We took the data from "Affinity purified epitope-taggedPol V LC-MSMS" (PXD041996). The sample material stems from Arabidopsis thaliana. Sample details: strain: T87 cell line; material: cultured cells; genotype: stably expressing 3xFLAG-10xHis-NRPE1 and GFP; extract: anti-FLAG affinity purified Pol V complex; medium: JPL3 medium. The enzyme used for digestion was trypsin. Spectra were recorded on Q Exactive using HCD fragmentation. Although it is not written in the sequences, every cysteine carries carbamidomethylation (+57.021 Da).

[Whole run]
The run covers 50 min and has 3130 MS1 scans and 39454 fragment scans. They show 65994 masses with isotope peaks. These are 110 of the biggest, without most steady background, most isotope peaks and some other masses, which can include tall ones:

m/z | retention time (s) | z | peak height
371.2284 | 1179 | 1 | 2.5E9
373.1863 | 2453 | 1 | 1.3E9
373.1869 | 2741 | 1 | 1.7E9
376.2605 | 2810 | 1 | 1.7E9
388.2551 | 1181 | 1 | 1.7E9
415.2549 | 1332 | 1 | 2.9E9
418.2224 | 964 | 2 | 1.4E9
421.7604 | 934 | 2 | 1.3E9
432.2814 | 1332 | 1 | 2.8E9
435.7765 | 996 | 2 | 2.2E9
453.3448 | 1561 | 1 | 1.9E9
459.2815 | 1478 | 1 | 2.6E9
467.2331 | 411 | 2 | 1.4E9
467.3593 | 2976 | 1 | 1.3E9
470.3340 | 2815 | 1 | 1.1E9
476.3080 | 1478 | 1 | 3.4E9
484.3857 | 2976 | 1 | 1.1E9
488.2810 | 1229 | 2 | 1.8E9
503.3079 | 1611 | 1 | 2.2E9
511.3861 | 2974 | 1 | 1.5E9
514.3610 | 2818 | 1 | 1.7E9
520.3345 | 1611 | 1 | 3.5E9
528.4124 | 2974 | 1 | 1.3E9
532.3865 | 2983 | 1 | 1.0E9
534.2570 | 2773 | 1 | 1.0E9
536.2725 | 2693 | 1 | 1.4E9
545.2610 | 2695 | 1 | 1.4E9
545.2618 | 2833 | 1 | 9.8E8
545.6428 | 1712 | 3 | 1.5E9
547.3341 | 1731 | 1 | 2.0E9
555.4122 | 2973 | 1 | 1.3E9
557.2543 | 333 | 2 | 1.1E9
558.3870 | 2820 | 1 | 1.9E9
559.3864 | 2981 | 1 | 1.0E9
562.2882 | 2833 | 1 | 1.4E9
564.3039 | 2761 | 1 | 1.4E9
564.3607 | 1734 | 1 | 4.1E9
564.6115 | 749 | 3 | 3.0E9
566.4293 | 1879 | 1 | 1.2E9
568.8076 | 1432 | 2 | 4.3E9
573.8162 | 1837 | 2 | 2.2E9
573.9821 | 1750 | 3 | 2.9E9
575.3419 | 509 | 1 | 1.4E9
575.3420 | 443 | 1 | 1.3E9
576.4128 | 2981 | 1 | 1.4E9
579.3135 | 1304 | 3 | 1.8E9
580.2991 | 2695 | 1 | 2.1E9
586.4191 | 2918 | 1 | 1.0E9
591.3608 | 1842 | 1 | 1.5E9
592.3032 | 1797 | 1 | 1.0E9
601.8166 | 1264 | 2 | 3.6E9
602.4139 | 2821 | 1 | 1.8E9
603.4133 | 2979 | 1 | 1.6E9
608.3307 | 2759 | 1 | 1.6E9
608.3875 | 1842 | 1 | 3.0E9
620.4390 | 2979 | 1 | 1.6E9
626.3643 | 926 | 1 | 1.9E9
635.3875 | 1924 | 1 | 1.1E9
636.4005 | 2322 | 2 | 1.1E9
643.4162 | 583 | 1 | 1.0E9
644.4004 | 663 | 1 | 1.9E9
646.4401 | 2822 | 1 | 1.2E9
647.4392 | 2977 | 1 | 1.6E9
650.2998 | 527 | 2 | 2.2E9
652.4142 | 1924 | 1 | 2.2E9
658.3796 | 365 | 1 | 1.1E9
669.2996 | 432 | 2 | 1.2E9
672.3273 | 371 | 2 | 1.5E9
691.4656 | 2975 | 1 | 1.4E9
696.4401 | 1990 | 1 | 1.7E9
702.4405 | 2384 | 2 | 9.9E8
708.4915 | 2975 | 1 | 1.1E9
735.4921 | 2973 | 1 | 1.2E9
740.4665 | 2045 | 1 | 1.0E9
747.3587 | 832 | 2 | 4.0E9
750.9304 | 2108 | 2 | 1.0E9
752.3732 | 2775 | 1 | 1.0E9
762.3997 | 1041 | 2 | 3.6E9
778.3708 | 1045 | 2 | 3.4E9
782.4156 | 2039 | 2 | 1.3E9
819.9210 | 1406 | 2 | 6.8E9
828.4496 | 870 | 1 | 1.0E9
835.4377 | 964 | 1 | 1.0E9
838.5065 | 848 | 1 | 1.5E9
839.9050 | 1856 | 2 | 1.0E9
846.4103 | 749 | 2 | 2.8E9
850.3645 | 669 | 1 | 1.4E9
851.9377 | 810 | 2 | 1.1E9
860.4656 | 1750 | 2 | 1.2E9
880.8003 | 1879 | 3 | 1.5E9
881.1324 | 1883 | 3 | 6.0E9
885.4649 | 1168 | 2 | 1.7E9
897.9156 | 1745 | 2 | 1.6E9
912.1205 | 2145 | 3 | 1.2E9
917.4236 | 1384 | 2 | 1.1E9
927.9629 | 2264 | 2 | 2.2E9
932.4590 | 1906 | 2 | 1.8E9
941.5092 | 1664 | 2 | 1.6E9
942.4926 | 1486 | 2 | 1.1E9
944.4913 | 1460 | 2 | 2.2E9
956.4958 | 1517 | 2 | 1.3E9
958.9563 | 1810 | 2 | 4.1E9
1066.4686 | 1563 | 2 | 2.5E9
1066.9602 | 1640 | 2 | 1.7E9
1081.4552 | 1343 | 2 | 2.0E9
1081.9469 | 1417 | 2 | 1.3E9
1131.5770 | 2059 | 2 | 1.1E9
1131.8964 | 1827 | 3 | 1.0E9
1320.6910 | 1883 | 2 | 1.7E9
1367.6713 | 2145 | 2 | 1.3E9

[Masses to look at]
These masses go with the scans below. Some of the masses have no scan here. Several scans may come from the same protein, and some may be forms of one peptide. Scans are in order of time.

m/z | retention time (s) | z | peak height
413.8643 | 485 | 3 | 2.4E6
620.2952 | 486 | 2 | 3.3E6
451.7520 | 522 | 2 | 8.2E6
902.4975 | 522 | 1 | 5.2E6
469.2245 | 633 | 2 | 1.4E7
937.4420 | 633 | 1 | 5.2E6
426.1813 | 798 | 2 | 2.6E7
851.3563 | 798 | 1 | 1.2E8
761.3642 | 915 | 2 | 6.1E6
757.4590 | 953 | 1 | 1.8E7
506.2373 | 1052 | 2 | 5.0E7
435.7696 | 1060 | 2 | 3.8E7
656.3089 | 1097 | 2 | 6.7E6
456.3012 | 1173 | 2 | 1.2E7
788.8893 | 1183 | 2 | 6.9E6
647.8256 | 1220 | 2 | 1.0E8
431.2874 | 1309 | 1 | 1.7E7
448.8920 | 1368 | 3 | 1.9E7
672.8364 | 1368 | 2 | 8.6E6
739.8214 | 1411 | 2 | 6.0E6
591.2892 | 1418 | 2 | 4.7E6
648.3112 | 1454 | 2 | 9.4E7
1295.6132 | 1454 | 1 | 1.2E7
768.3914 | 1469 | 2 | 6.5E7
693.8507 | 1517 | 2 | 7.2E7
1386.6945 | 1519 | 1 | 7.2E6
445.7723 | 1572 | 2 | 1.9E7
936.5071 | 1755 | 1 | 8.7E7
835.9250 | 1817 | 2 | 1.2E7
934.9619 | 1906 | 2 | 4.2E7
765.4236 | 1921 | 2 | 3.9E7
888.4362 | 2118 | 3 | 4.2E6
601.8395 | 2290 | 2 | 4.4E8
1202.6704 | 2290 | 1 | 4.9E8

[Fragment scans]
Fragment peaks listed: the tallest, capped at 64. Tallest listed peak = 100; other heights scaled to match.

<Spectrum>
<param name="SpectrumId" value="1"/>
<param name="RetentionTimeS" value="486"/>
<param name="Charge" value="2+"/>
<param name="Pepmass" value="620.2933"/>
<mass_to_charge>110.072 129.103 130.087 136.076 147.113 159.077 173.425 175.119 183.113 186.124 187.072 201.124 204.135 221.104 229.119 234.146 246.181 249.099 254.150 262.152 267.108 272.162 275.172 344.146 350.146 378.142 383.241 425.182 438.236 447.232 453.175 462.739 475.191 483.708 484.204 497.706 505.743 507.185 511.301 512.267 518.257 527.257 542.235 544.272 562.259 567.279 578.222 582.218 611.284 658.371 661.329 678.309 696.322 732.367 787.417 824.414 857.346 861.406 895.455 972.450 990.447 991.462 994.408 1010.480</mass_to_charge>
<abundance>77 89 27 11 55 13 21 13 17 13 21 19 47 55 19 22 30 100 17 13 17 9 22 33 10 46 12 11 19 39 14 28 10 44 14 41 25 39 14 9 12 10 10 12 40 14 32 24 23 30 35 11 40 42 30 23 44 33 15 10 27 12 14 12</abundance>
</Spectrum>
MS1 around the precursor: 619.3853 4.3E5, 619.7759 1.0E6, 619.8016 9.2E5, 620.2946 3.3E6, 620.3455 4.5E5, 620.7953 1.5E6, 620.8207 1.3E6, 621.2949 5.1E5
Likeliest peptide: GEEHEFGAHVK (confident, 99%)
Source protein: MATH domain-containing protein (At1g65150, A0A178WJD9)
Peaks accounted for: H immonium = 110.072, y1-H2O = 129.103, y1-NH3 = 130.087, y1 = 147.113, a2 = 159.077, b2 = 187.072, y2 = 246.181, y3 = 383.241, a4 = 425.182, b4 = 453.175, y8^2+ = 462.739, b9^2+ = 497.706, y5 = 511.301, y9-H2O^2+ = 518.257, y9^2+ = 527.257, b5 = 582.218, precursor-H2O^2+ = 611.284, y6 = 658.371, y7 = 787.417, b8 = 857.346, b9 = 994.408

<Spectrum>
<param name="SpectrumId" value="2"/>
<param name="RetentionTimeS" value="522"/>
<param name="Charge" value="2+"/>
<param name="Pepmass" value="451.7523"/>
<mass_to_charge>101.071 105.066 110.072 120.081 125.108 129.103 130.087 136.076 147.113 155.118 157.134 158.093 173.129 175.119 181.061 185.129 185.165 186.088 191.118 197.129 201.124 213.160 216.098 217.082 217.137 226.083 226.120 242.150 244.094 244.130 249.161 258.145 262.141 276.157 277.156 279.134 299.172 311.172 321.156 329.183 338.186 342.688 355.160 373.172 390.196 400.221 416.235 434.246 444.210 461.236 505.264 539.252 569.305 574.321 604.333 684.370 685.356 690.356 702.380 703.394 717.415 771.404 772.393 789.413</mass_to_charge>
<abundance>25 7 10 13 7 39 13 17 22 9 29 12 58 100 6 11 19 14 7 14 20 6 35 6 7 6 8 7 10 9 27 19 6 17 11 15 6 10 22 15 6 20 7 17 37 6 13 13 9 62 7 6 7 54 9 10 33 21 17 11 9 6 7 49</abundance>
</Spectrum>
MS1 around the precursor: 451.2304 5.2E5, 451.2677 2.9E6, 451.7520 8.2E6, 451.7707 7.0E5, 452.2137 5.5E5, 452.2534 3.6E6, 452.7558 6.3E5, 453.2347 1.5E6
Likeliest peptide: LSQLANEK (confident, 99%)
Source protein: MATH domain-containing protein (At1g65150, A0A178WJD9)
Peaks accounted for: Q immonium = 101.071, y1-H2O = 129.103, y1-NH3 = 130.087, y1 = 147.113, int LA-CO = 157.134, int AN-CO = 158.093, a2 = 173.129, int LA = 185.129, int AN = 186.088, b2 = 201.124, int SQ = 216.098, int NE-H2O = 226.083, int QL = 242.150, int NE = 244.094, y2-H2O = 258.145, y2 = 276.157, int LAN = 299.172, b3-H2O = 311.172, b3 = 329.183, y6-H2O^2+ = 342.688, y3-NH3 = 373.172, y3 = 390.196, int SQLA = 400.221, y4-NH3 = 444.210, y4 = 461.236, y5 = 574.321, y6-H2O = 684.370, y6-NH3 = 685.356, y6 = 702.380, y7-H2O = 771.404, y7-NH3 = 772.393, y7 = 789.413

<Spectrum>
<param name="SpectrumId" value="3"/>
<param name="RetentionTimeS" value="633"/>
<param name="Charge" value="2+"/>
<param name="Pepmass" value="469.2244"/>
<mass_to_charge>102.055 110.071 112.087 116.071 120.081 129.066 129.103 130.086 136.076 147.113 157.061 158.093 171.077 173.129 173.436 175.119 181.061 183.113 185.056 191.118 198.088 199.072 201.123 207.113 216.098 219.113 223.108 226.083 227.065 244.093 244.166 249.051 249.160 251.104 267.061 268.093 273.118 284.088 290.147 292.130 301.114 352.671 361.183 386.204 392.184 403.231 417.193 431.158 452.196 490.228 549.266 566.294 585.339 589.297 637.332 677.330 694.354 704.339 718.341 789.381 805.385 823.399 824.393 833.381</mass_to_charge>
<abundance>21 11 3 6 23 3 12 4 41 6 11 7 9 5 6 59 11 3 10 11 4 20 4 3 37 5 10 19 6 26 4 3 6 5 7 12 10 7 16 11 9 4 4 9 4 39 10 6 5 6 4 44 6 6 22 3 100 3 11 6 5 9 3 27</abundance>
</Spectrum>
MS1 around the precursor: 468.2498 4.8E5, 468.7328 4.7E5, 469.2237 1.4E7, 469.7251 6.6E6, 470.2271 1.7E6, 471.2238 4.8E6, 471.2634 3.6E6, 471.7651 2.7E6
Likeliest peptide: NEGAYLDR (confident, 99%)
Source protein: MATH domain-containing protein (At1g65150, A0A178WJD9)
Peaks accounted for: E immonium = 102.055, R-NH3 immonium = 112.087, int GA = 129.066, Y immonium = 136.076, y1-NH3 = 158.093, y1 = 175.119, a2 = 216.098, b2-H2O = 226.083, b2-NH3 = 227.065, b2 = 244.093, a3 = 273.118, b3-NH3 = 284.088, y2 = 290.147, int GAY = 292.130, b3 = 301.114, y3-NH3 = 386.204, int YLD = 392.184, y3 = 403.231, y4-NH3 = 549.266, y4 = 566.294, y5 = 637.332, y6-NH3 = 677.330, y6 = 694.354, y7-H2O = 805.385, y7 = 823.399

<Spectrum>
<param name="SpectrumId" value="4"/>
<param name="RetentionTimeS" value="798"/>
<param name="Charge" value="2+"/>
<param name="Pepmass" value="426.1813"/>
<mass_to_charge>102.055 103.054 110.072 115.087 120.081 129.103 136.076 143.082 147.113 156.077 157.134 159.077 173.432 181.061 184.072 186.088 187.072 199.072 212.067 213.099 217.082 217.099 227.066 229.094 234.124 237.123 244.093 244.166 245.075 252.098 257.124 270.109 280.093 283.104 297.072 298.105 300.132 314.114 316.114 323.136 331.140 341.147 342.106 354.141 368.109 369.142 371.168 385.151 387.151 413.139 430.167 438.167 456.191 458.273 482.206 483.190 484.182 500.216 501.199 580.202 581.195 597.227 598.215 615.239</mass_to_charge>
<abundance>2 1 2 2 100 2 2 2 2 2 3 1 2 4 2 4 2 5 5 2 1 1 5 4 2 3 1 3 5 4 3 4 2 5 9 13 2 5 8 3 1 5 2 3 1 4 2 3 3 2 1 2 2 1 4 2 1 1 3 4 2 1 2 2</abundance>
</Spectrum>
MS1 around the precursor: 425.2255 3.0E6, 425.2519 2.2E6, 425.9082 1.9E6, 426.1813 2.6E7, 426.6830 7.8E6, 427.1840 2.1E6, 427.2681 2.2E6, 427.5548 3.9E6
Likeliest peptide: EDAANNFA (probable, 95%)
Source protein: Tubulin alpha-5 chain (TUBA5, B9DHQ0) (or a close relative)
Peaks accounted for: a1 = 102.055, int AA-CO = 115.087, F immonium = 120.081, int AA = 143.082, int DA-CO = 159.077, int AN = 186.088, int DA = 187.072, a2 = 217.082, b2-H2O = 227.066, int NN = 229.094, y2 = 237.123, b2 = 245.075, int AAN = 257.124, b3-H2O = 298.105, int ANN = 300.132, b3 = 316.114, b4-H2O = 369.142, int AANN = 371.168, b4 = 387.151, b5-H2O = 483.190, b5 = 501.199, b6-H2O = 597.227, b6-NH3 = 598.215, b6 = 615.239

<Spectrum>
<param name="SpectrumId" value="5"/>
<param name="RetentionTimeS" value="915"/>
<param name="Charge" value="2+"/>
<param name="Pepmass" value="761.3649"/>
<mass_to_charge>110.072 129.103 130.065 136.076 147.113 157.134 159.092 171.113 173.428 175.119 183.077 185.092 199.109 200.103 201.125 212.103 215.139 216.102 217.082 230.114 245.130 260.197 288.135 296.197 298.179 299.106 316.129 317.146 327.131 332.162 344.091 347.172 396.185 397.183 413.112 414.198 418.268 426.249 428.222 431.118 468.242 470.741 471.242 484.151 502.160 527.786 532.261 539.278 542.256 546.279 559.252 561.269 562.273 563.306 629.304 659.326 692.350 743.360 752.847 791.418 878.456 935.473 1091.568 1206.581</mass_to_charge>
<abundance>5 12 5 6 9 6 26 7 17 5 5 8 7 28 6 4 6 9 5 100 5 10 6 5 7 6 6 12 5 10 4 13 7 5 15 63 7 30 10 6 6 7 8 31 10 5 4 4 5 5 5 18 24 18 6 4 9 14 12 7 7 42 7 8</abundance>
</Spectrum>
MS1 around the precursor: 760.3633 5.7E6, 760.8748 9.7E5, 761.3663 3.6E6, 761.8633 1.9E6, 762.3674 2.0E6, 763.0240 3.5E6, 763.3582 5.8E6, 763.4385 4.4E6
Likeliest peptide: WEDGVGSVEHPGPR (probable, 90%)
Source protein: thiohydroximate-O-sulfate sulfate/sulfur-lyase (nitrile-forming) (AT9943_LOCUS10409, A0A7G2EIY8)
Peaks accounted for: H immonium = 110.072, W immonium = 159.092, y1 = 175.119, a2 = 288.135, b2 = 316.129, y4 = 426.249, y9^2+ = 468.242, y11^2+ = 546.279, y5 = 563.306, y6 = 692.350, precursor-NH3^2+ = 752.847, y7 = 791.418, y8 = 878.456, y9 = 935.473, y11 = 1091.568, y12 = 1206.581

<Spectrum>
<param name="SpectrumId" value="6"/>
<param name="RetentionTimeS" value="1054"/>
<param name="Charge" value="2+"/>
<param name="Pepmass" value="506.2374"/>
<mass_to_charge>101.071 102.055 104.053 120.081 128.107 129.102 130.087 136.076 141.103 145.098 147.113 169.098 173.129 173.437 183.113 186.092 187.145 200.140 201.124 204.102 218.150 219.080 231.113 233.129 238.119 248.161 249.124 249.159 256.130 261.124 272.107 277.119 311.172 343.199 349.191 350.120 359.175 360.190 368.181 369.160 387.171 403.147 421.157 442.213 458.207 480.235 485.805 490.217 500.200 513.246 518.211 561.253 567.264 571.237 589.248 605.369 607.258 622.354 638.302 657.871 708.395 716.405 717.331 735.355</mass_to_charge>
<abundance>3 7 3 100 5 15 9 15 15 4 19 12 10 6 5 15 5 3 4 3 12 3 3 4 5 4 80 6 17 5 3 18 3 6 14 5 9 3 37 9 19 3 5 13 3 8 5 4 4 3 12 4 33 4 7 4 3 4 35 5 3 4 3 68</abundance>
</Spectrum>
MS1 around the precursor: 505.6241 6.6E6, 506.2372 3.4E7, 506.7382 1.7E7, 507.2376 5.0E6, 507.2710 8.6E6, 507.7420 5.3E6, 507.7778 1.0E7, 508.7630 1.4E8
Likeliest peptide: FEPASMMAK (confident, 99%)
Source protein: Tubulin alpha-5 chain (TUBA5, B9DHQ0) (or a close relative)
Peaks accounted for: E immonium = 102.055, M immonium = 104.053, F immonium = 120.081, y1-H2O = 129.102, y1-NH3 = 130.087, int PA-CO = 141.103, y1 = 147.113, int PA = 169.098, y2-H2O = 200.140, y2-NH3 = 201.124, y2 = 218.150, int SM = 219.080, int PAS-H2O = 238.119, a2 = 249.124, int PAS = 256.130, b2 = 277.119, y3 = 349.191, int SMM = 350.120, y7-H2O^2+ = 359.175, y7^2+ = 368.181, int PASM = 387.171, int ASMM = 421.157, y4 = 480.235, int PASMM = 518.211, y5 = 567.264, int PASMMA = 589.248, y6 = 638.302, y7 = 735.355

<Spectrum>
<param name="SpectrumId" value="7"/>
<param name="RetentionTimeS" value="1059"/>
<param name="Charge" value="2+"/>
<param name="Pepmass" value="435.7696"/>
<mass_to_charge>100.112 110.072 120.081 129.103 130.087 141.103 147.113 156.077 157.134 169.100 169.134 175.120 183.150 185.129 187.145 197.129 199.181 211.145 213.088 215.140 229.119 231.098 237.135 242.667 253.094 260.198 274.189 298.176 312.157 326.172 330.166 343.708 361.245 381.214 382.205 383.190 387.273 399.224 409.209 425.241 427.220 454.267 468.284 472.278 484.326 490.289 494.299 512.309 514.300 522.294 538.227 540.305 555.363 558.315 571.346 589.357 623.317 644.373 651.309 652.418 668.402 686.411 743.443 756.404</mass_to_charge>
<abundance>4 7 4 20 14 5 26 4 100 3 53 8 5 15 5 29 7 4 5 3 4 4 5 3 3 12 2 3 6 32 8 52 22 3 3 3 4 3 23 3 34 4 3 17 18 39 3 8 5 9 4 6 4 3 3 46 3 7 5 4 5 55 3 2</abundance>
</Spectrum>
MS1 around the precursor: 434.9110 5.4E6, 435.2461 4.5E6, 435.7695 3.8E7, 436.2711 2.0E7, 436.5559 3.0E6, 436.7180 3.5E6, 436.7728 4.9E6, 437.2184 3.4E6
Likeliest peptide: ALPVETLK (confident, 99%)
Source protein: MATH domain-containing protein (At1g65150, A0A178WJD9)
Peaks accounted for: y1-H2O = 129.103, y1-NH3 = 130.087, y1 = 147.113, a2 = 157.134, int PV-CO = 169.134, int LP-CO = 183.150, b2 = 185.129, int TL-CO = 187.145, int PV = 197.129, int LP = 211.145, int ET-H2O = 213.088, int TL = 215.140, int VE = 229.119, int ET = 231.098, y4-NH3^2+ = 237.135, y2 = 260.198, int VET-H2O = 312.157, int PVE = 326.172, int VET = 330.166, y6^2+ = 343.708, y3 = 361.245, int PVET = 427.220, y4-H2O = 472.278, y4 = 490.289, int PVETL = 540.305, y5-H2O = 571.346, y5 = 589.357, y6-H2O = 668.402, y6 = 686.411

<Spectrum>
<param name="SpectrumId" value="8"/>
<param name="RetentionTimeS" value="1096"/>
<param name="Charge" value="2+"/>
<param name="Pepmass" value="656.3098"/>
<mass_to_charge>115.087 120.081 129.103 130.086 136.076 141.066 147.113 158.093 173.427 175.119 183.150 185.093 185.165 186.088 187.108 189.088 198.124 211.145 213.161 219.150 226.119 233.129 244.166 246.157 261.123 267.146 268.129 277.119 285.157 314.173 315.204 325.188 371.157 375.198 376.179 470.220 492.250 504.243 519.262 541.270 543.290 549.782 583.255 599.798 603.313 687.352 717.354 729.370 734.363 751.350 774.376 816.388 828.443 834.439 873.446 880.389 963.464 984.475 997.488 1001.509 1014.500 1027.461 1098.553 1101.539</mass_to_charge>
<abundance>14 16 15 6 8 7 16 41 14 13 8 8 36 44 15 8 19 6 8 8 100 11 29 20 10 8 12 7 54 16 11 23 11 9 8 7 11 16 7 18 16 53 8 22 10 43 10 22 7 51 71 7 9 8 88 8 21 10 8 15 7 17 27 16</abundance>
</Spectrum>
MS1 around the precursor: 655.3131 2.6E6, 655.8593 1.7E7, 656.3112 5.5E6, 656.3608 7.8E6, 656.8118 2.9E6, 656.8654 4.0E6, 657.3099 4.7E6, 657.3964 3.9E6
Likeliest peptide: NAVFEPASM(ox)MAK (possible, 50%) or NAVFEPASMM(ox)AK (possible, 50%)
Source protein: Tubulin alpha-5 chain (TUBA5, B9DHQ0)
Peaks accounted for, taking the likeliest candidate: F immonium = 120.081, y1-H2O = 129.103, y1-NH3 = 130.086, y1 = 147.113, a2 = 158.093, b2 = 186.088, b3-H2O = 267.146, b3-NH3 = 268.129, b3 = 285.157, y7^2+ = 376.179, y5-CH4SO = 519.262, y5 = 583.255, y7-CH4SO = 687.352, y7 = 751.350, b8 = 816.388, y8 = 880.389, y9-CH4SO = 963.464, y9 = 1027.461

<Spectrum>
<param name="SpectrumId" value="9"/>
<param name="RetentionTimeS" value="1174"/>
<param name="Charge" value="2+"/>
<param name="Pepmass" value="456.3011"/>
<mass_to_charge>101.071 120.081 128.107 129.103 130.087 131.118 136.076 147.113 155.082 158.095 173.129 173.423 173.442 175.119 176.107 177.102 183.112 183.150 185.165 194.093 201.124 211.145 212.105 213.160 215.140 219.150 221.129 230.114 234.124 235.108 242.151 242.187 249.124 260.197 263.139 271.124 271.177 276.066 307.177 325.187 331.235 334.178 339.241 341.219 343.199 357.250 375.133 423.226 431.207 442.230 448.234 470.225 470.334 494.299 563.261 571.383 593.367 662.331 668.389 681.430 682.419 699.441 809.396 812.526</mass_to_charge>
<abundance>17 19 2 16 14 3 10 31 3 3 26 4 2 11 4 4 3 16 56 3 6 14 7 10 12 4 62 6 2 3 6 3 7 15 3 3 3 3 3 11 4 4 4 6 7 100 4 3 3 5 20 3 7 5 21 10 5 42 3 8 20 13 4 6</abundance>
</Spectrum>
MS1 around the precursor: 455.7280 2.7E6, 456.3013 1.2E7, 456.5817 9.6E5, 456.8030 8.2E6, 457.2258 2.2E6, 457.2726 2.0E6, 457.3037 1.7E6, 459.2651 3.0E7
Likeliest peptide: VLQTIPLK (confident, 99%)
Source protein: Protein STRICTOSIDINE SYNTHASE-LIKE 12 (SSL12, P94111) (or a close relative)
Peaks accounted for: Q immonium = 101.071, y1-H2O = 129.103, y1-NH3 = 130.087, y1 = 147.113, int IP-CO = 183.150, a2 = 185.165, int IP = 211.145, int QT-H2O = 212.105, b2 = 213.160, int TI = 215.140, int QT = 230.114, int LQ = 242.151, y2-H2O = 242.187, y2 = 260.197, int LQT-H2O = 325.187, y3-H2O = 339.241, b3 = 341.219, int LQT = 343.199, y3 = 357.250, y4 = 470.334, y5 = 571.383, y6-H2O = 681.430, y6-NH3 = 682.419, y6 = 699.441, y7 = 812.526
Likely co-fragmented peptide: TFVDCLR (2+, m/z 455.73): y1 = 175.119, b2 = 249.124, y3 = 448.234, y4 = 563.261, y5 = 662.331, y6 = 809.396

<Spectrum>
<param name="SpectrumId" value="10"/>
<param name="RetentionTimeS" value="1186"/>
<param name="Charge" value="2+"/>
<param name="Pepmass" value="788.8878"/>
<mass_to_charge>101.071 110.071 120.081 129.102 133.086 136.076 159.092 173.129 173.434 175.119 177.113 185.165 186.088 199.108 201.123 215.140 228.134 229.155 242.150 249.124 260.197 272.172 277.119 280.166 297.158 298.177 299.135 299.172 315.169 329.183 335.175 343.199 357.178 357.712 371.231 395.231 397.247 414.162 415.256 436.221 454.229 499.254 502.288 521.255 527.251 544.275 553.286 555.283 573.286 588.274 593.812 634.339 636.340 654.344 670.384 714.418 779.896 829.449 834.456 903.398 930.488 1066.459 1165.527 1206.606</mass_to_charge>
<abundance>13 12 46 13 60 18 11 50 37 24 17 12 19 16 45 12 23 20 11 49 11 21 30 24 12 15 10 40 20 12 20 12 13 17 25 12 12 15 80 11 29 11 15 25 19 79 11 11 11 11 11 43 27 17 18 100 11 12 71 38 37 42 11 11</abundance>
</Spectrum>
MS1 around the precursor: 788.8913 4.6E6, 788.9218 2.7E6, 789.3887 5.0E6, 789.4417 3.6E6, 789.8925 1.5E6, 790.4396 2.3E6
Likeliest peptide: QGLLVYGGNSPSNDR (probable, 90%)
Source protein: thiohydroximate-O-sulfate sulfate/sulfur-lyase (nitrile-forming) (AT9943_LOCUS10409, A0A7G2EIY8)
Peaks accounted for: a1 = 101.071, Y immonium = 136.076, y1 = 175.119, b2 = 186.088, b3 = 299.172, b4-NH3 = 395.231, y5 = 588.274, y9 = 903.398, y10 = 1066.459, y11 = 1165.527

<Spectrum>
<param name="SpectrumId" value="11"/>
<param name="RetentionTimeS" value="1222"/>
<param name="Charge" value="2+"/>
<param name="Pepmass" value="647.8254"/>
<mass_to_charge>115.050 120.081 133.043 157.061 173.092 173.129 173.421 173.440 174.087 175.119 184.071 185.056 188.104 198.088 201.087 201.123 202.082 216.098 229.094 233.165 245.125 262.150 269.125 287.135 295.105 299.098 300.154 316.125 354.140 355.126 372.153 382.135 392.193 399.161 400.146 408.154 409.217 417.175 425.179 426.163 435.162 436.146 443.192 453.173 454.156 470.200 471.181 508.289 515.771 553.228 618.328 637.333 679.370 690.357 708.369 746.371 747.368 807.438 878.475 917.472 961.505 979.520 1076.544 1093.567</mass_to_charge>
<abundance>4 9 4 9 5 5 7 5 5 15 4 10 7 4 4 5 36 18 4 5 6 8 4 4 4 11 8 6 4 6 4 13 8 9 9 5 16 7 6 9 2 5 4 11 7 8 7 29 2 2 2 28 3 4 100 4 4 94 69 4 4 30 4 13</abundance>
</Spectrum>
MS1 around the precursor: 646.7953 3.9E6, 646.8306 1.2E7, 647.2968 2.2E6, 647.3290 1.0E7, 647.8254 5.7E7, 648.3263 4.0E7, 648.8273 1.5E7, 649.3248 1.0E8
Likeliest peptide: SNNTAVAEVFSR (confident, 99%)
Source protein: Tubulin alpha-5 chain (TUBA5, B9DHQ0) (or a close relative)
Peaks accounted for: F immonium = 120.081, int TA = 173.092, a2 = 174.087, y1 = 175.119, b2-H2O = 184.071, b2-NH3 = 185.056, int NT-CO = 188.104, int NT-H2O = 198.088, int AE = 201.087, b2 = 202.082, int NT = 216.098, int NN = 229.094, y2-NH3 = 245.125, y2 = 262.150, int NTA-H2O = 269.125, int NTA = 287.135, b3-NH3 = 299.098, int VAE = 300.154, b3 = 316.125, y3-NH3 = 392.193, b4-H2O = 399.161, b4-NH3 = 400.146, y3 = 409.217, b4 = 417.175, b5-H2O = 470.200, b5-NH3 = 471.181, y4 = 508.289, y5 = 637.333, y6-H2O = 690.357, y6 = 708.369, y7 = 807.438, y8 = 878.475, y9-H2O = 961.505, y9 = 979.520, y10-NH3 = 1076.544, y10 = 1093.567

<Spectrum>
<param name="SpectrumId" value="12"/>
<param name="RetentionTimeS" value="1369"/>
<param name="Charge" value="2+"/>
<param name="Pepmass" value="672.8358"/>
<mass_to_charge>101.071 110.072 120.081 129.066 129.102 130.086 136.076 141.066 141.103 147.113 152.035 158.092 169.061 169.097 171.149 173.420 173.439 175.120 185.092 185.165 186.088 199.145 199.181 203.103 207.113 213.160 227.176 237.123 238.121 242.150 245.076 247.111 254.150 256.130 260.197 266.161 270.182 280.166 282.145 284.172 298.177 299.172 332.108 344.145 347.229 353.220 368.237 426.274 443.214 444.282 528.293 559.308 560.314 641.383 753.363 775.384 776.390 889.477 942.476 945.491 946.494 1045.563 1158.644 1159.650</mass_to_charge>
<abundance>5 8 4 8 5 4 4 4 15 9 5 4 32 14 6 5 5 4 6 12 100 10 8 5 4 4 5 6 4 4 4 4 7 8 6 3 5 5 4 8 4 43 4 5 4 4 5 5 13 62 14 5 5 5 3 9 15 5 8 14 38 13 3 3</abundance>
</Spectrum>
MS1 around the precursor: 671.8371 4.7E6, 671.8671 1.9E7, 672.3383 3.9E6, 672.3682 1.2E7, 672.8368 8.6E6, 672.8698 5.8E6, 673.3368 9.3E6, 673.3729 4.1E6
Likeliest peptide: PASFGEDLPFHK (probable, 90%)
Source protein: MATH domain-containing protein (At1g65150, A0A178WJD9)
Peaks accounted for: H immonium = 110.072, F immonium = 120.081, y1-H2O = 129.102, y1-NH3 = 130.086, a2 = 141.103, y1 = 147.113, b2 = 169.097, b3-H2O = 238.121, b3 = 256.130, y2-H2O = 266.161, y2 = 284.172, y4 = 528.293, y5 = 641.383, y8 = 942.476

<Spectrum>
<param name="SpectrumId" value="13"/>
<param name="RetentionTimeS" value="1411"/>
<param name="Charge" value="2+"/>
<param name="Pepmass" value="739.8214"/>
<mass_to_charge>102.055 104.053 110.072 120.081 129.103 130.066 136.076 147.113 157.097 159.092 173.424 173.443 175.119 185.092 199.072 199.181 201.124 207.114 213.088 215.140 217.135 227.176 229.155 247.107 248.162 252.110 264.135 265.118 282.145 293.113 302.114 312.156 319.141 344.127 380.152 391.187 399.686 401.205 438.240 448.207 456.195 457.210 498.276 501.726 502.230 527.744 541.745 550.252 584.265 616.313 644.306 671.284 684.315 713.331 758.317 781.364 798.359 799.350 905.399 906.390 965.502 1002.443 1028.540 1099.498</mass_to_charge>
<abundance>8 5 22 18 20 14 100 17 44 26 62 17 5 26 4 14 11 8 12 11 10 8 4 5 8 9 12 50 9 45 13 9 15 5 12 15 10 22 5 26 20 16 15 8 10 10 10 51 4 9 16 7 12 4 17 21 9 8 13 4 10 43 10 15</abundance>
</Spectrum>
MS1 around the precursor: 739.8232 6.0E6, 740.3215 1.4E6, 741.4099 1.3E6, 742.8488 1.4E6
Likeliest peptide: YESPPFSSGAHNW (confident, 99%)
Source protein: MATH domain-containing protein (At1g65150, A0A178WJD9)
Peaks accounted for: E immonium = 102.055, H immonium = 110.072, F immonium = 120.081, Y immonium = 136.076, int SP-CO = 157.097, W immonium = 159.092, int SP = 185.092, int HN = 252.110, int SPP-H2O = 264.135, a2 = 265.118, int SPP = 282.145, b2 = 293.113, y2-NH3 = 302.114, y2 = 319.141, b3 = 380.152, y3 = 456.195, y9^2+ = 501.726, y9^2+ isotope = 502.230, y10-NH3^2+ = 541.745, y10^2+ = 550.252, y5 = 584.265, y6 = 671.284, y7 = 758.317, y8 = 905.399, y9 = 1002.443, y10 = 1099.498

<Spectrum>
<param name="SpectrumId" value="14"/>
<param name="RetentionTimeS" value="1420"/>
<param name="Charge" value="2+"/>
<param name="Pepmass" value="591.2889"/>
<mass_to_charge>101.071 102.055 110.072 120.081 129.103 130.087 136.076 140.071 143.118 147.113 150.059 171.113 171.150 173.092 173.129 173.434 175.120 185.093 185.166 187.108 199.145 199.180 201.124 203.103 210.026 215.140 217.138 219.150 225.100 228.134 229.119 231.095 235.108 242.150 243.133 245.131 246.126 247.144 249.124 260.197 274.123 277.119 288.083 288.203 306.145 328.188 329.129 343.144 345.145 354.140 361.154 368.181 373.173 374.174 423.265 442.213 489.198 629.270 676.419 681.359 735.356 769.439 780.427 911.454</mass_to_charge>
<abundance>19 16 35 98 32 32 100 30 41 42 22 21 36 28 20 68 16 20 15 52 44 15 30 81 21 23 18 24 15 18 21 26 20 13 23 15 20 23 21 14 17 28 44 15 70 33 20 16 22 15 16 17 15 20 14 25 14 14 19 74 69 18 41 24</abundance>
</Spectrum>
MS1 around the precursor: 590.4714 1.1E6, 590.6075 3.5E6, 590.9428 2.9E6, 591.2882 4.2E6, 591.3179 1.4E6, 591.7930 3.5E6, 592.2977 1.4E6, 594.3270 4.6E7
Likeliest peptide: AVFEPASMMAK (unlikely, 30%) or something else (likely, 70%)
Source protein: Tubulin alpha-5 chain (TUBA5, B9DHQ0), if the peptide is right
Peaks accounted for: E immonium = 102.055, F immonium = 120.081, y1-H2O = 129.103, y1-NH3 = 130.087, a2 = 143.118, y1 = 147.113, b2 = 171.113, y2-NH3 = 201.124, y7^2+ = 368.181, y7 = 735.356

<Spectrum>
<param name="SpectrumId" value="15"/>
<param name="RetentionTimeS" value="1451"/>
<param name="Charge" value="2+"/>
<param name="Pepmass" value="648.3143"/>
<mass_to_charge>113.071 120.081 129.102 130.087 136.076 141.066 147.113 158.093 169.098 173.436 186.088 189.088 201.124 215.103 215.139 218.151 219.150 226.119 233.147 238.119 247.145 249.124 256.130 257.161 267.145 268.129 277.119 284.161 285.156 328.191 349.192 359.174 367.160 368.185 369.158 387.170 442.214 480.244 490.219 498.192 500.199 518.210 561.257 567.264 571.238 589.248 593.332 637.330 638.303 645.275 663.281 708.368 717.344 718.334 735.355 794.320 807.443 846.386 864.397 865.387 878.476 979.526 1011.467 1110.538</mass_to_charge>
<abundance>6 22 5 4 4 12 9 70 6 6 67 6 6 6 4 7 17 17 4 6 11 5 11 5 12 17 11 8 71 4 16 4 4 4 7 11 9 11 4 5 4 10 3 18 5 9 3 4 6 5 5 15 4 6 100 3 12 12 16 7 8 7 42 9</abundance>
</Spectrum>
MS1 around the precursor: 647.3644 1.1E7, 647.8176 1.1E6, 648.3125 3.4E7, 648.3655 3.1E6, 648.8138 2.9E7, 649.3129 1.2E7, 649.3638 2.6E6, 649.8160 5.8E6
Relative to scan 6, this peptide measures about 284.15 Da heavier. Recurring here: scan 6's y1, y2, y3, y5, y6, y7 and y7^2+.
Likeliest peptide: NAVFEPASMMAK (confident, 99%)
Source protein: Tubulin alpha-5 chain (TUBA5, B9DHQ0)
Peaks accounted for: F immonium = 120.081, y1-H2O = 129.102, y1-NH3 = 130.087, y1 = 147.113, a2 = 158.093, int PA = 169.098, b2 = 186.088, y2-NH3 = 201.124, y2 = 218.151, int VF-CO = 219.150, int PAS-H2O = 238.119, int VF = 247.145, int FE-CO = 249.124, int PAS = 256.130, a3 = 257.161, b3-H2O = 267.145, b3-NH3 = 268.129, int FE = 277.119, b3 = 285.156, y3 = 349.192, y7-H2O^2+ = 359.174, y7^2+ = 368.185, int PASM = 387.170, int PASMM = 518.210, y5 = 567.264, int PASMMA = 589.248, y6 = 638.303, y7-H2O = 717.344, y7-NH3 = 718.334, y7 = 735.355, y8-H2O = 846.386, y8 = 864.397, y9 = 1011.467, y10 = 1110.538

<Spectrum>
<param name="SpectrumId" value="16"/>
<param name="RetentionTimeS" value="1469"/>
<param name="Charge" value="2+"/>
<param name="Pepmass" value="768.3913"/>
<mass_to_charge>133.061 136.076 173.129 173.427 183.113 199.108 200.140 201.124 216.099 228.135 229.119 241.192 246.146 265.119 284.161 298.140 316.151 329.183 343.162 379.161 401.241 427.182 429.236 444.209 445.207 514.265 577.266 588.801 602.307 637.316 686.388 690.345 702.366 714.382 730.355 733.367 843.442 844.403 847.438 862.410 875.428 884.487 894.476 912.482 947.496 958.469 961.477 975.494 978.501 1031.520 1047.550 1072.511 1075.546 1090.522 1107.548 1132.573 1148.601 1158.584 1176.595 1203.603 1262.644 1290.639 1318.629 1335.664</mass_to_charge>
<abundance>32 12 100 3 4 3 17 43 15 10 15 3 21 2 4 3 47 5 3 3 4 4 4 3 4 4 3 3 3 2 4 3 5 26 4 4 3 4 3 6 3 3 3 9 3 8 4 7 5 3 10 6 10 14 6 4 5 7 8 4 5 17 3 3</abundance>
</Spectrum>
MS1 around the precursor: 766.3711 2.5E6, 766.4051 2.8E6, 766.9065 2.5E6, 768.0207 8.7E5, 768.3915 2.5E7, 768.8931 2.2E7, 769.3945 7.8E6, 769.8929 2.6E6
Likeliest peptide: SLDIERPTYTNLN (confident, 99%)
Source protein: Tubulin alpha-5 chain (TUBA5, B9DHQ0)
Peaks accounted for: y1 = 133.061, Y immonium = 136.076, a2 = 173.129, b2-H2O = 183.113, int PT = 199.108, b2 = 201.124, int TN = 216.099, y2-H2O = 228.135, y2-NH3 = 229.119, y2 = 246.146, int TY = 265.119, b3-H2O = 298.140, b3 = 316.151, int TNL = 329.183, y3-NH3 = 343.162, int YTN = 379.161, a4 = 401.241, b4 = 429.236, y4-NH3 = 444.209, int DIER = 514.265, int PTYTN = 577.266, b10^2+ = 588.801, y10-NH3^2+ = 602.307, a6 = 686.388, int PTYTNL = 690.345, b12^2+ = 702.366, b6 = 714.382, a8 = 884.487, b8-H2O = 894.476, b8 = 912.482, y8-NH3 = 961.477, y8 = 978.501, a9 = 1047.550, b9 = 1075.546, y9-NH3 = 1090.522, y9 = 1107.548, a10 = 1148.601, b10-H2O = 1158.584, b10 = 1176.595, y10-NH3 = 1203.603, a11 = 1262.644, b11 = 1290.639, y11-NH3 = 1318.629, y11 = 1335.664

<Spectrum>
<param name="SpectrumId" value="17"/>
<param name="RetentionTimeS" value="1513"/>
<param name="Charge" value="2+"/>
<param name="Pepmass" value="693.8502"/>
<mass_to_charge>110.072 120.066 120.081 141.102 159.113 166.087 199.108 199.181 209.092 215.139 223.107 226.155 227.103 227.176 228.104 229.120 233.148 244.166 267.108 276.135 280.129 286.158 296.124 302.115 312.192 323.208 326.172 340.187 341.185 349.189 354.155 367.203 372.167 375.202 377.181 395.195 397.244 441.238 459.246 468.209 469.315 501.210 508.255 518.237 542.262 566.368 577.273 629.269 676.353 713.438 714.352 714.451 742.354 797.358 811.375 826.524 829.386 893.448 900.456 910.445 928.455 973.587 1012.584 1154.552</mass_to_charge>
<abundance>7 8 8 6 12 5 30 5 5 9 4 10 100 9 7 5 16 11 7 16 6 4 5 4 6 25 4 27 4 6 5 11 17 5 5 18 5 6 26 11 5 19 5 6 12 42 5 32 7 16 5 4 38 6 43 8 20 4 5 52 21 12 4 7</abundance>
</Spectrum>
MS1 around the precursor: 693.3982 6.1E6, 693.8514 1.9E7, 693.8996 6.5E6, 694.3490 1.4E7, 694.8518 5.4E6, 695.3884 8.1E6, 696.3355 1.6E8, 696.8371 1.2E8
Likeliest peptide: AYHEQLSVPEIT (confident, 99%)
Source protein: Tubulin alpha-5 chain (TUBA5, B9DHQ0)
Peaks accounted for: H immonium = 110.072, y1 = 120.066, y2-H2O = 215.139, y2 = 233.148, int VPE = 326.172, int PEI = 340.187, b3-H2O = 354.155, b3 = 372.167, int LSVP = 397.244, y4-H2O = 441.238, y4 = 459.246, b4 = 501.210, int HEQL = 508.255, b5 = 629.269, b6 = 742.354, b7-H2O = 811.375, b7 = 829.386, a8 = 900.456, b8-H2O = 910.445, b8 = 928.455, b10 = 1154.552

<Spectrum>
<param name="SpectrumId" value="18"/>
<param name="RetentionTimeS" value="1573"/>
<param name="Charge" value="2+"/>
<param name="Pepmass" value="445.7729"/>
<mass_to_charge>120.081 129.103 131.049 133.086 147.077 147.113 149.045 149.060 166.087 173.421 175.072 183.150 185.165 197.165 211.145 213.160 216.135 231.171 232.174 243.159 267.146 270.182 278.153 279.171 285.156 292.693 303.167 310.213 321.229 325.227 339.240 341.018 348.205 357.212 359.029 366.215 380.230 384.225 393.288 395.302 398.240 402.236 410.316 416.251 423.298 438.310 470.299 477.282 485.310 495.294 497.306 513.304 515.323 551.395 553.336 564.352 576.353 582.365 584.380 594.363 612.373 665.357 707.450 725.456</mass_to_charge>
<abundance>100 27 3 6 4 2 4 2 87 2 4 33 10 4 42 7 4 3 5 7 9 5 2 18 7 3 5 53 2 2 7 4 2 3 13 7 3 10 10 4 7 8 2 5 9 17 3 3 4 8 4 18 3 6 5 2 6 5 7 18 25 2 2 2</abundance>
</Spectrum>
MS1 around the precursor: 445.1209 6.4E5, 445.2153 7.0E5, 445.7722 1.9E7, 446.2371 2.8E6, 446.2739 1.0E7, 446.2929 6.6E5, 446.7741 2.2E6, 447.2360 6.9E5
Likeliest peptide: NLAITVIF (probable, 85%) or something else (unlikely, 15%)
Source protein: GPI transamidase subunit PIG-U (AN1_LOCUS1380, A0A654E959)
Peaks accounted for: F immonium = 120.081, y1 = 166.087, y2 = 279.171, a5 = 485.310, b5-H2O = 495.294, b5 = 513.304, a6 = 584.380, b6-H2O = 594.363, b6 = 612.373, b7-H2O = 707.450, b7 = 725.456

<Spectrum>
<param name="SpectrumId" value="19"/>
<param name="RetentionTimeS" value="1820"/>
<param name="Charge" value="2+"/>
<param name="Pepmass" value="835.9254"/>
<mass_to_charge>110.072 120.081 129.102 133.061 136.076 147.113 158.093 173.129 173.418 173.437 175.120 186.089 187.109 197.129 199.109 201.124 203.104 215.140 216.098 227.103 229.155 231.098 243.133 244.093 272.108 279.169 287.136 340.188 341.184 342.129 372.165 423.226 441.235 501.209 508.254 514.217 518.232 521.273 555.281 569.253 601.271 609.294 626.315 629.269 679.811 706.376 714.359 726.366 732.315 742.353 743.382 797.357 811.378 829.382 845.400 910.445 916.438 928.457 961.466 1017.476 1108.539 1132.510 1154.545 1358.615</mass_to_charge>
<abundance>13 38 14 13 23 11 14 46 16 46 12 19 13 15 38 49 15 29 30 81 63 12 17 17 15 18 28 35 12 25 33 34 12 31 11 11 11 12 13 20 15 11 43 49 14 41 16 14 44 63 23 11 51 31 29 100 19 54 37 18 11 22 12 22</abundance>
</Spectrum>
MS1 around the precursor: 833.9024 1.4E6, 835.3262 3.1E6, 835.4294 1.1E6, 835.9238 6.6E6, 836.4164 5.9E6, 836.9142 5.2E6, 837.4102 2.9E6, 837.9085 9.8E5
Against scan 17, this peptide measures about 284.15 Da heavier. Recurring here: that scan's b3, b4, b5, b6, b7, b8 and b10. Moved by the same mass: that scan's y4 to 743.382 (y7 here).
Likeliest peptide: AYHEQLSVPEITNAV (confident, 99%)
Source protein: Tubulin alpha-5 chain (TUBA5, B9DHQ0)
Peaks accounted for: H immonium = 110.072, Y immonium = 136.076, int TNA = 287.136, int PEI = 340.188, b3 = 372.165, int PEIT = 441.235, b4 = 501.209, int HEQL = 508.254, b10-NH3^2+ = 569.253, a5 = 601.271, int PEITNA = 626.315, b5 = 629.269, a6 = 714.359, y7-NH3 = 726.366, b6 = 742.353, y7 = 743.382, b7-H2O = 811.378, b7 = 829.382, b8-H2O = 910.445, b8 = 928.457, b10 = 1154.545

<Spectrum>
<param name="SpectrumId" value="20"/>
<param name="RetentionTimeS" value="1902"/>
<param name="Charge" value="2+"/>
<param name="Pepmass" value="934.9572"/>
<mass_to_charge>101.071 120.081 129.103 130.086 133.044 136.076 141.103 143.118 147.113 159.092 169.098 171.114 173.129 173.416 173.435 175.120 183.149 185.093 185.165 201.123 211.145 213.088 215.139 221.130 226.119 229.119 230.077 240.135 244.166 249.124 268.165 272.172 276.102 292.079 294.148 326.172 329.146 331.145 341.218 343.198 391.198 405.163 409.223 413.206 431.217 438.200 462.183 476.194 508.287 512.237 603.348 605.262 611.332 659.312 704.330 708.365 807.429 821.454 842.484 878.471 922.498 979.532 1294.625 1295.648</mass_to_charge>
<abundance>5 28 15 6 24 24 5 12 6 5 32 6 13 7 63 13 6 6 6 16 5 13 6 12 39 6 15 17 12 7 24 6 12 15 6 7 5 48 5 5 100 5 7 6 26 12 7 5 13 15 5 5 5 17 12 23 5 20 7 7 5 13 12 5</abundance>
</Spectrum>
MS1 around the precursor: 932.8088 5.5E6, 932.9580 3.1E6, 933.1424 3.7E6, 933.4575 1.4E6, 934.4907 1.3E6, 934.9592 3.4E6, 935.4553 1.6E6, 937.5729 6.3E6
Compared with scan 11, this peptide measures about 574.26 Da heavier. Shared peaks include that scan's y1, y3, y4, y6, y7, y8 and y9.
Likeliest peptide: AVCMISNNTAVAEVFSR (confident, 99%)
Source protein: Tubulin alpha-5 chain (TUBA5, B9DHQ0) (or a close relative)
Peaks accounted for: F immonium = 120.081, C(cam) immonium = 133.044, a2 = 143.118, b2 = 171.114, y1 = 175.120, b3 = 331.145, int TAVA = 343.198, int CMI = 405.163, y3 = 409.223, b4 = 462.183, y4 = 508.287, y6 = 708.365, y7 = 807.429, y8 = 878.471, y9 = 979.532, y12 = 1294.625

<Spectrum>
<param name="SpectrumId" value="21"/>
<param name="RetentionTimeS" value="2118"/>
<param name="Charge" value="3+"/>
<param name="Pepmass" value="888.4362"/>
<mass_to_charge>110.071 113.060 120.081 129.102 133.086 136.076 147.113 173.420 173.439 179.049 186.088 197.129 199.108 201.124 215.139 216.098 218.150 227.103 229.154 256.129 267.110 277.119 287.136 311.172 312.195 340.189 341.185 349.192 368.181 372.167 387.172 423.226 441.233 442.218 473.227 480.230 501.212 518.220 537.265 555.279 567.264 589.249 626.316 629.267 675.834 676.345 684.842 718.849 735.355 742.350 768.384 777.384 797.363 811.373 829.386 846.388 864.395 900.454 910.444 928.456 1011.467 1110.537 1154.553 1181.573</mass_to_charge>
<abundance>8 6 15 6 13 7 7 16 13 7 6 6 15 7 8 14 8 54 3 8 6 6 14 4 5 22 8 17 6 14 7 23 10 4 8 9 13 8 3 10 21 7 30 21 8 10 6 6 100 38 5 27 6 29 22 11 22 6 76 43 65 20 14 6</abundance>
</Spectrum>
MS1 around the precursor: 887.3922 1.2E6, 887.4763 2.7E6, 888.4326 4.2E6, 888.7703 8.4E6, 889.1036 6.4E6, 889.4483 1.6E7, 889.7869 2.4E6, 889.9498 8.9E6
Compared with scan 19, the neutral mass is about 992.45 Da heavier. The peaks in common include scan 19's b3, b4, b5, b6, b7, b8 and b10.
Likeliest peptide: AYHEQLSVPEITNAVFEPASMMAK (confident, 99%)
Source protein: Tubulin alpha-5 chain (TUBA5, B9DHQ0)
Peaks accounted for: H immonium = 110.071, F immonium = 120.081, y1-H2O = 129.102, Y immonium = 136.076, y1 = 147.113, int NA = 186.088, int VP = 197.129, int PE-CO = 199.108, y2-NH3 = 201.124, int IT = 215.139, int TN = 216.098, y2 = 218.150, int PE = 227.103, int PAS = 256.129, int HE = 267.110, int FE = 277.119, int TNA = 287.136, int PEI = 340.189, y3 = 349.192, y7^2+ = 368.181, b3 = 372.167, int PASM = 387.172, int PEIT = 441.233, y4 = 480.230, b4 = 501.212, int PEITN = 555.279, y5 = 567.264, int PASMMA = 589.249, int PEITNA = 626.316, b5 = 629.267, b12-H2O^2+ = 675.834, b12^2+ = 684.842, y7 = 735.355, b6 = 742.350, b14-H2O^2+ = 768.384, b14^2+ = 777.384, b7-H2O = 811.373, b7 = 829.386, y8-H2O = 846.388, y8 = 864.395, b16^2+ = 900.454, b8-H2O = 910.444, b8 = 928.456, y9 = 1011.467, y10 = 1110.537, b10 = 1154.553, y11 = 1181.573

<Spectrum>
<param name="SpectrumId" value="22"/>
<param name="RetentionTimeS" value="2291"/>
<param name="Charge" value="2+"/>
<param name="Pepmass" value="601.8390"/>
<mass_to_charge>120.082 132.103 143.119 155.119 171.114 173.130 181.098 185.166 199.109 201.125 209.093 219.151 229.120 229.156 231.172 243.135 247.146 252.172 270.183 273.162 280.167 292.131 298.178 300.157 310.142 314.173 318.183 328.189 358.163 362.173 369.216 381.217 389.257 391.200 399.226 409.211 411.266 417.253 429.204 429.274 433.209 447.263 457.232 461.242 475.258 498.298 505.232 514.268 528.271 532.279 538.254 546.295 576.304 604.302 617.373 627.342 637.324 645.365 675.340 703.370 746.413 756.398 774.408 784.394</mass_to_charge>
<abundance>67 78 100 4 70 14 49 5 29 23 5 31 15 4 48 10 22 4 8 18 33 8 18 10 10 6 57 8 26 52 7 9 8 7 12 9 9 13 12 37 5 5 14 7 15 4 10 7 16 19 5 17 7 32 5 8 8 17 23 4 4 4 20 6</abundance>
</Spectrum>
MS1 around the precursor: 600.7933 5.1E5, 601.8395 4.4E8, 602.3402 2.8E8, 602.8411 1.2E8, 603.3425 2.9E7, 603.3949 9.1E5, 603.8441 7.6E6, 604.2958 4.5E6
Likeliest peptide: AVFVDLEPTVI (confident, 99%)
Source protein: Tubulin alpha-5 chain (TUBA5, B9DHQ0) (or a close relative)
Peaks accounted for: F immonium = 120.082, y1 = 132.103, a2 = 143.119, b2 = 171.114, int TV-CO = 173.130, int PT-H2O = 181.098, int PT = 199.109, int TV = 201.125, int VF-CO = 219.151, int DL = 229.120, y2 = 231.172, int LE = 243.135, int VF = 247.146, int PTV-H2O = 280.167, int PTV = 298.178, b3 = 318.183, int VDL = 328.189, int DLE = 358.163, int FVD = 362.173, a4 = 389.257, y4-H2O = 411.266, b4 = 417.253, y4 = 429.274, int VDLE = 457.232, int VFVD = 461.242, int FVDL = 475.258, b5-H2O = 514.268, b5 = 532.279, a6 = 617.373, b6 = 645.365, a7 = 746.413, b7-H2O = 756.398, b7 = 774.408

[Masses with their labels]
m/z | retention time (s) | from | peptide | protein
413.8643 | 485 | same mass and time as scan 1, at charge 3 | GEEHEFGAHVK | MATH domain-containing protein (A0A178WJD9)
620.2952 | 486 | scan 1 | GEEHEFGAHVK | MATH domain-containing protein (A0A178WJD9)
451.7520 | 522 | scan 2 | LSQLANEK | MATH domain-containing protein (A0A178WJD9)
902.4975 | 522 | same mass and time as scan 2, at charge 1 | LSQLANEK | MATH domain-containing protein (A0A178WJD9)
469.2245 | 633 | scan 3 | NEGAYLDR | MATH domain-containing protein (A0A178WJD9)
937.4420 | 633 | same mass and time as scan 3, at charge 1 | NEGAYLDR | MATH domain-containing protein (A0A178WJD9)
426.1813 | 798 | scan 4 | EDAANNFA | TUBA5 (or a close relative)
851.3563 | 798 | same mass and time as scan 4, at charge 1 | EDAANNFA | TUBA5 (or a close relative)
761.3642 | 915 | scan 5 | WEDGVGSVEHPGPR | thiohydroximate-O-sulfate sulfate/sulfur-lyase (nitrile-forming) (A0A7G2EIY8)
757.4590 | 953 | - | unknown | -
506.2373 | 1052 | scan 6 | FEPASMMAK | TUBA5 (or a close relative)
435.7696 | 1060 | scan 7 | ALPVETLK | MATH domain-containing protein (A0A178WJD9)
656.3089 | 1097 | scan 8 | NAVFEPASM(ox)MAK (site uncertain) | TUBA5
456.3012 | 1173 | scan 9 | VLQTIPLK | SSL12 (or a close relative)
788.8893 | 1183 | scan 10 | QGLLVYGGNSPSNDR | thiohydroximate-O-sulfate sulfate/sulfur-lyase (nitrile-forming) (A0A7G2EIY8)
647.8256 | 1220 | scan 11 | SNNTAVAEVFSR | TUBA5 (or a close relative)
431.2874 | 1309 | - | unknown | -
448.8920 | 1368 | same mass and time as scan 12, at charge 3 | PASFGEDLPFHK | MATH domain-containing protein (A0A178WJD9)
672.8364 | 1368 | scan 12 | PASFGEDLPFHK | MATH domain-containing protein (A0A178WJD9)
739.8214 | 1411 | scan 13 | YESPPFSSGAHNW | MATH domain-containing protein (A0A178WJD9)
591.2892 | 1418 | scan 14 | AVFEPASMMAK (only a guess) | TUBA5, if the peptide is right
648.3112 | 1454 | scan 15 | NAVFEPASMMAK | TUBA5
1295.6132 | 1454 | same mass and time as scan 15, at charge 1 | NAVFEPASMMAK | TUBA5
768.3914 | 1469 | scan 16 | SLDIERPTYTNLN | TUBA5
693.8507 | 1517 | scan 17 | AYHEQLSVPEIT | TUBA5
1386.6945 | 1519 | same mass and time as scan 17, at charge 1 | AYHEQLSVPEIT | TUBA5
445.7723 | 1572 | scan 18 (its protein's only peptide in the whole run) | NLAITVIF | GPI transamidase subunit PIG-U (A0A654E959) (rests on one peptide)
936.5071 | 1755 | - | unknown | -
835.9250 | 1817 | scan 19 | AYHEQLSVPEITNAV | TUBA5
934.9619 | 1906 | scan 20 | AVCMISNNTAVAEVFSR | TUBA5 (or a close relative)
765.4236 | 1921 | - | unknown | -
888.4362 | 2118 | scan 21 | AYHEQLSVPEITNAVFEPASMMAK | TUBA5
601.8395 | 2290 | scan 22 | AVFVDLEPTVI | TUBA5 (or a close relative)
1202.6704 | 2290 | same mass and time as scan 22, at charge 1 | AVFVDLEPTVI | TUBA5 (or a close relative)

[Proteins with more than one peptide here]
- Scans 1, 2, 3, 7, 12 and 13: 6 peptides of MATH domain-containing protein (At1g65150, A0A178WJD9). These scans cover residues 26-46, 119-126, 136-146, 151-162 and 267-274 of its 296 residues.
- Scans 4, 6, 8, 11, 15, 16, 17, 19, 20, 21 and 22: 10 peptides of Tubulin alpha-5 chain (TUBA5, B9DHQ0). These scans cover residues 65-75, 97-104, 216-228, 281-304 and 374-390 of its 450 residues. 5 of the peptides could also come from a close relative. Scan 14 may belong here too.
- Scans 5 and 10: 2 peptides of thiohydroximate-O-sulfate sulfate/sulfur-lyase (nitrile-forming) (AT9943_LOCUS10409, A0A7G2EIY8). These scans cover residues 274-287 and 301-315 of its 329 residues.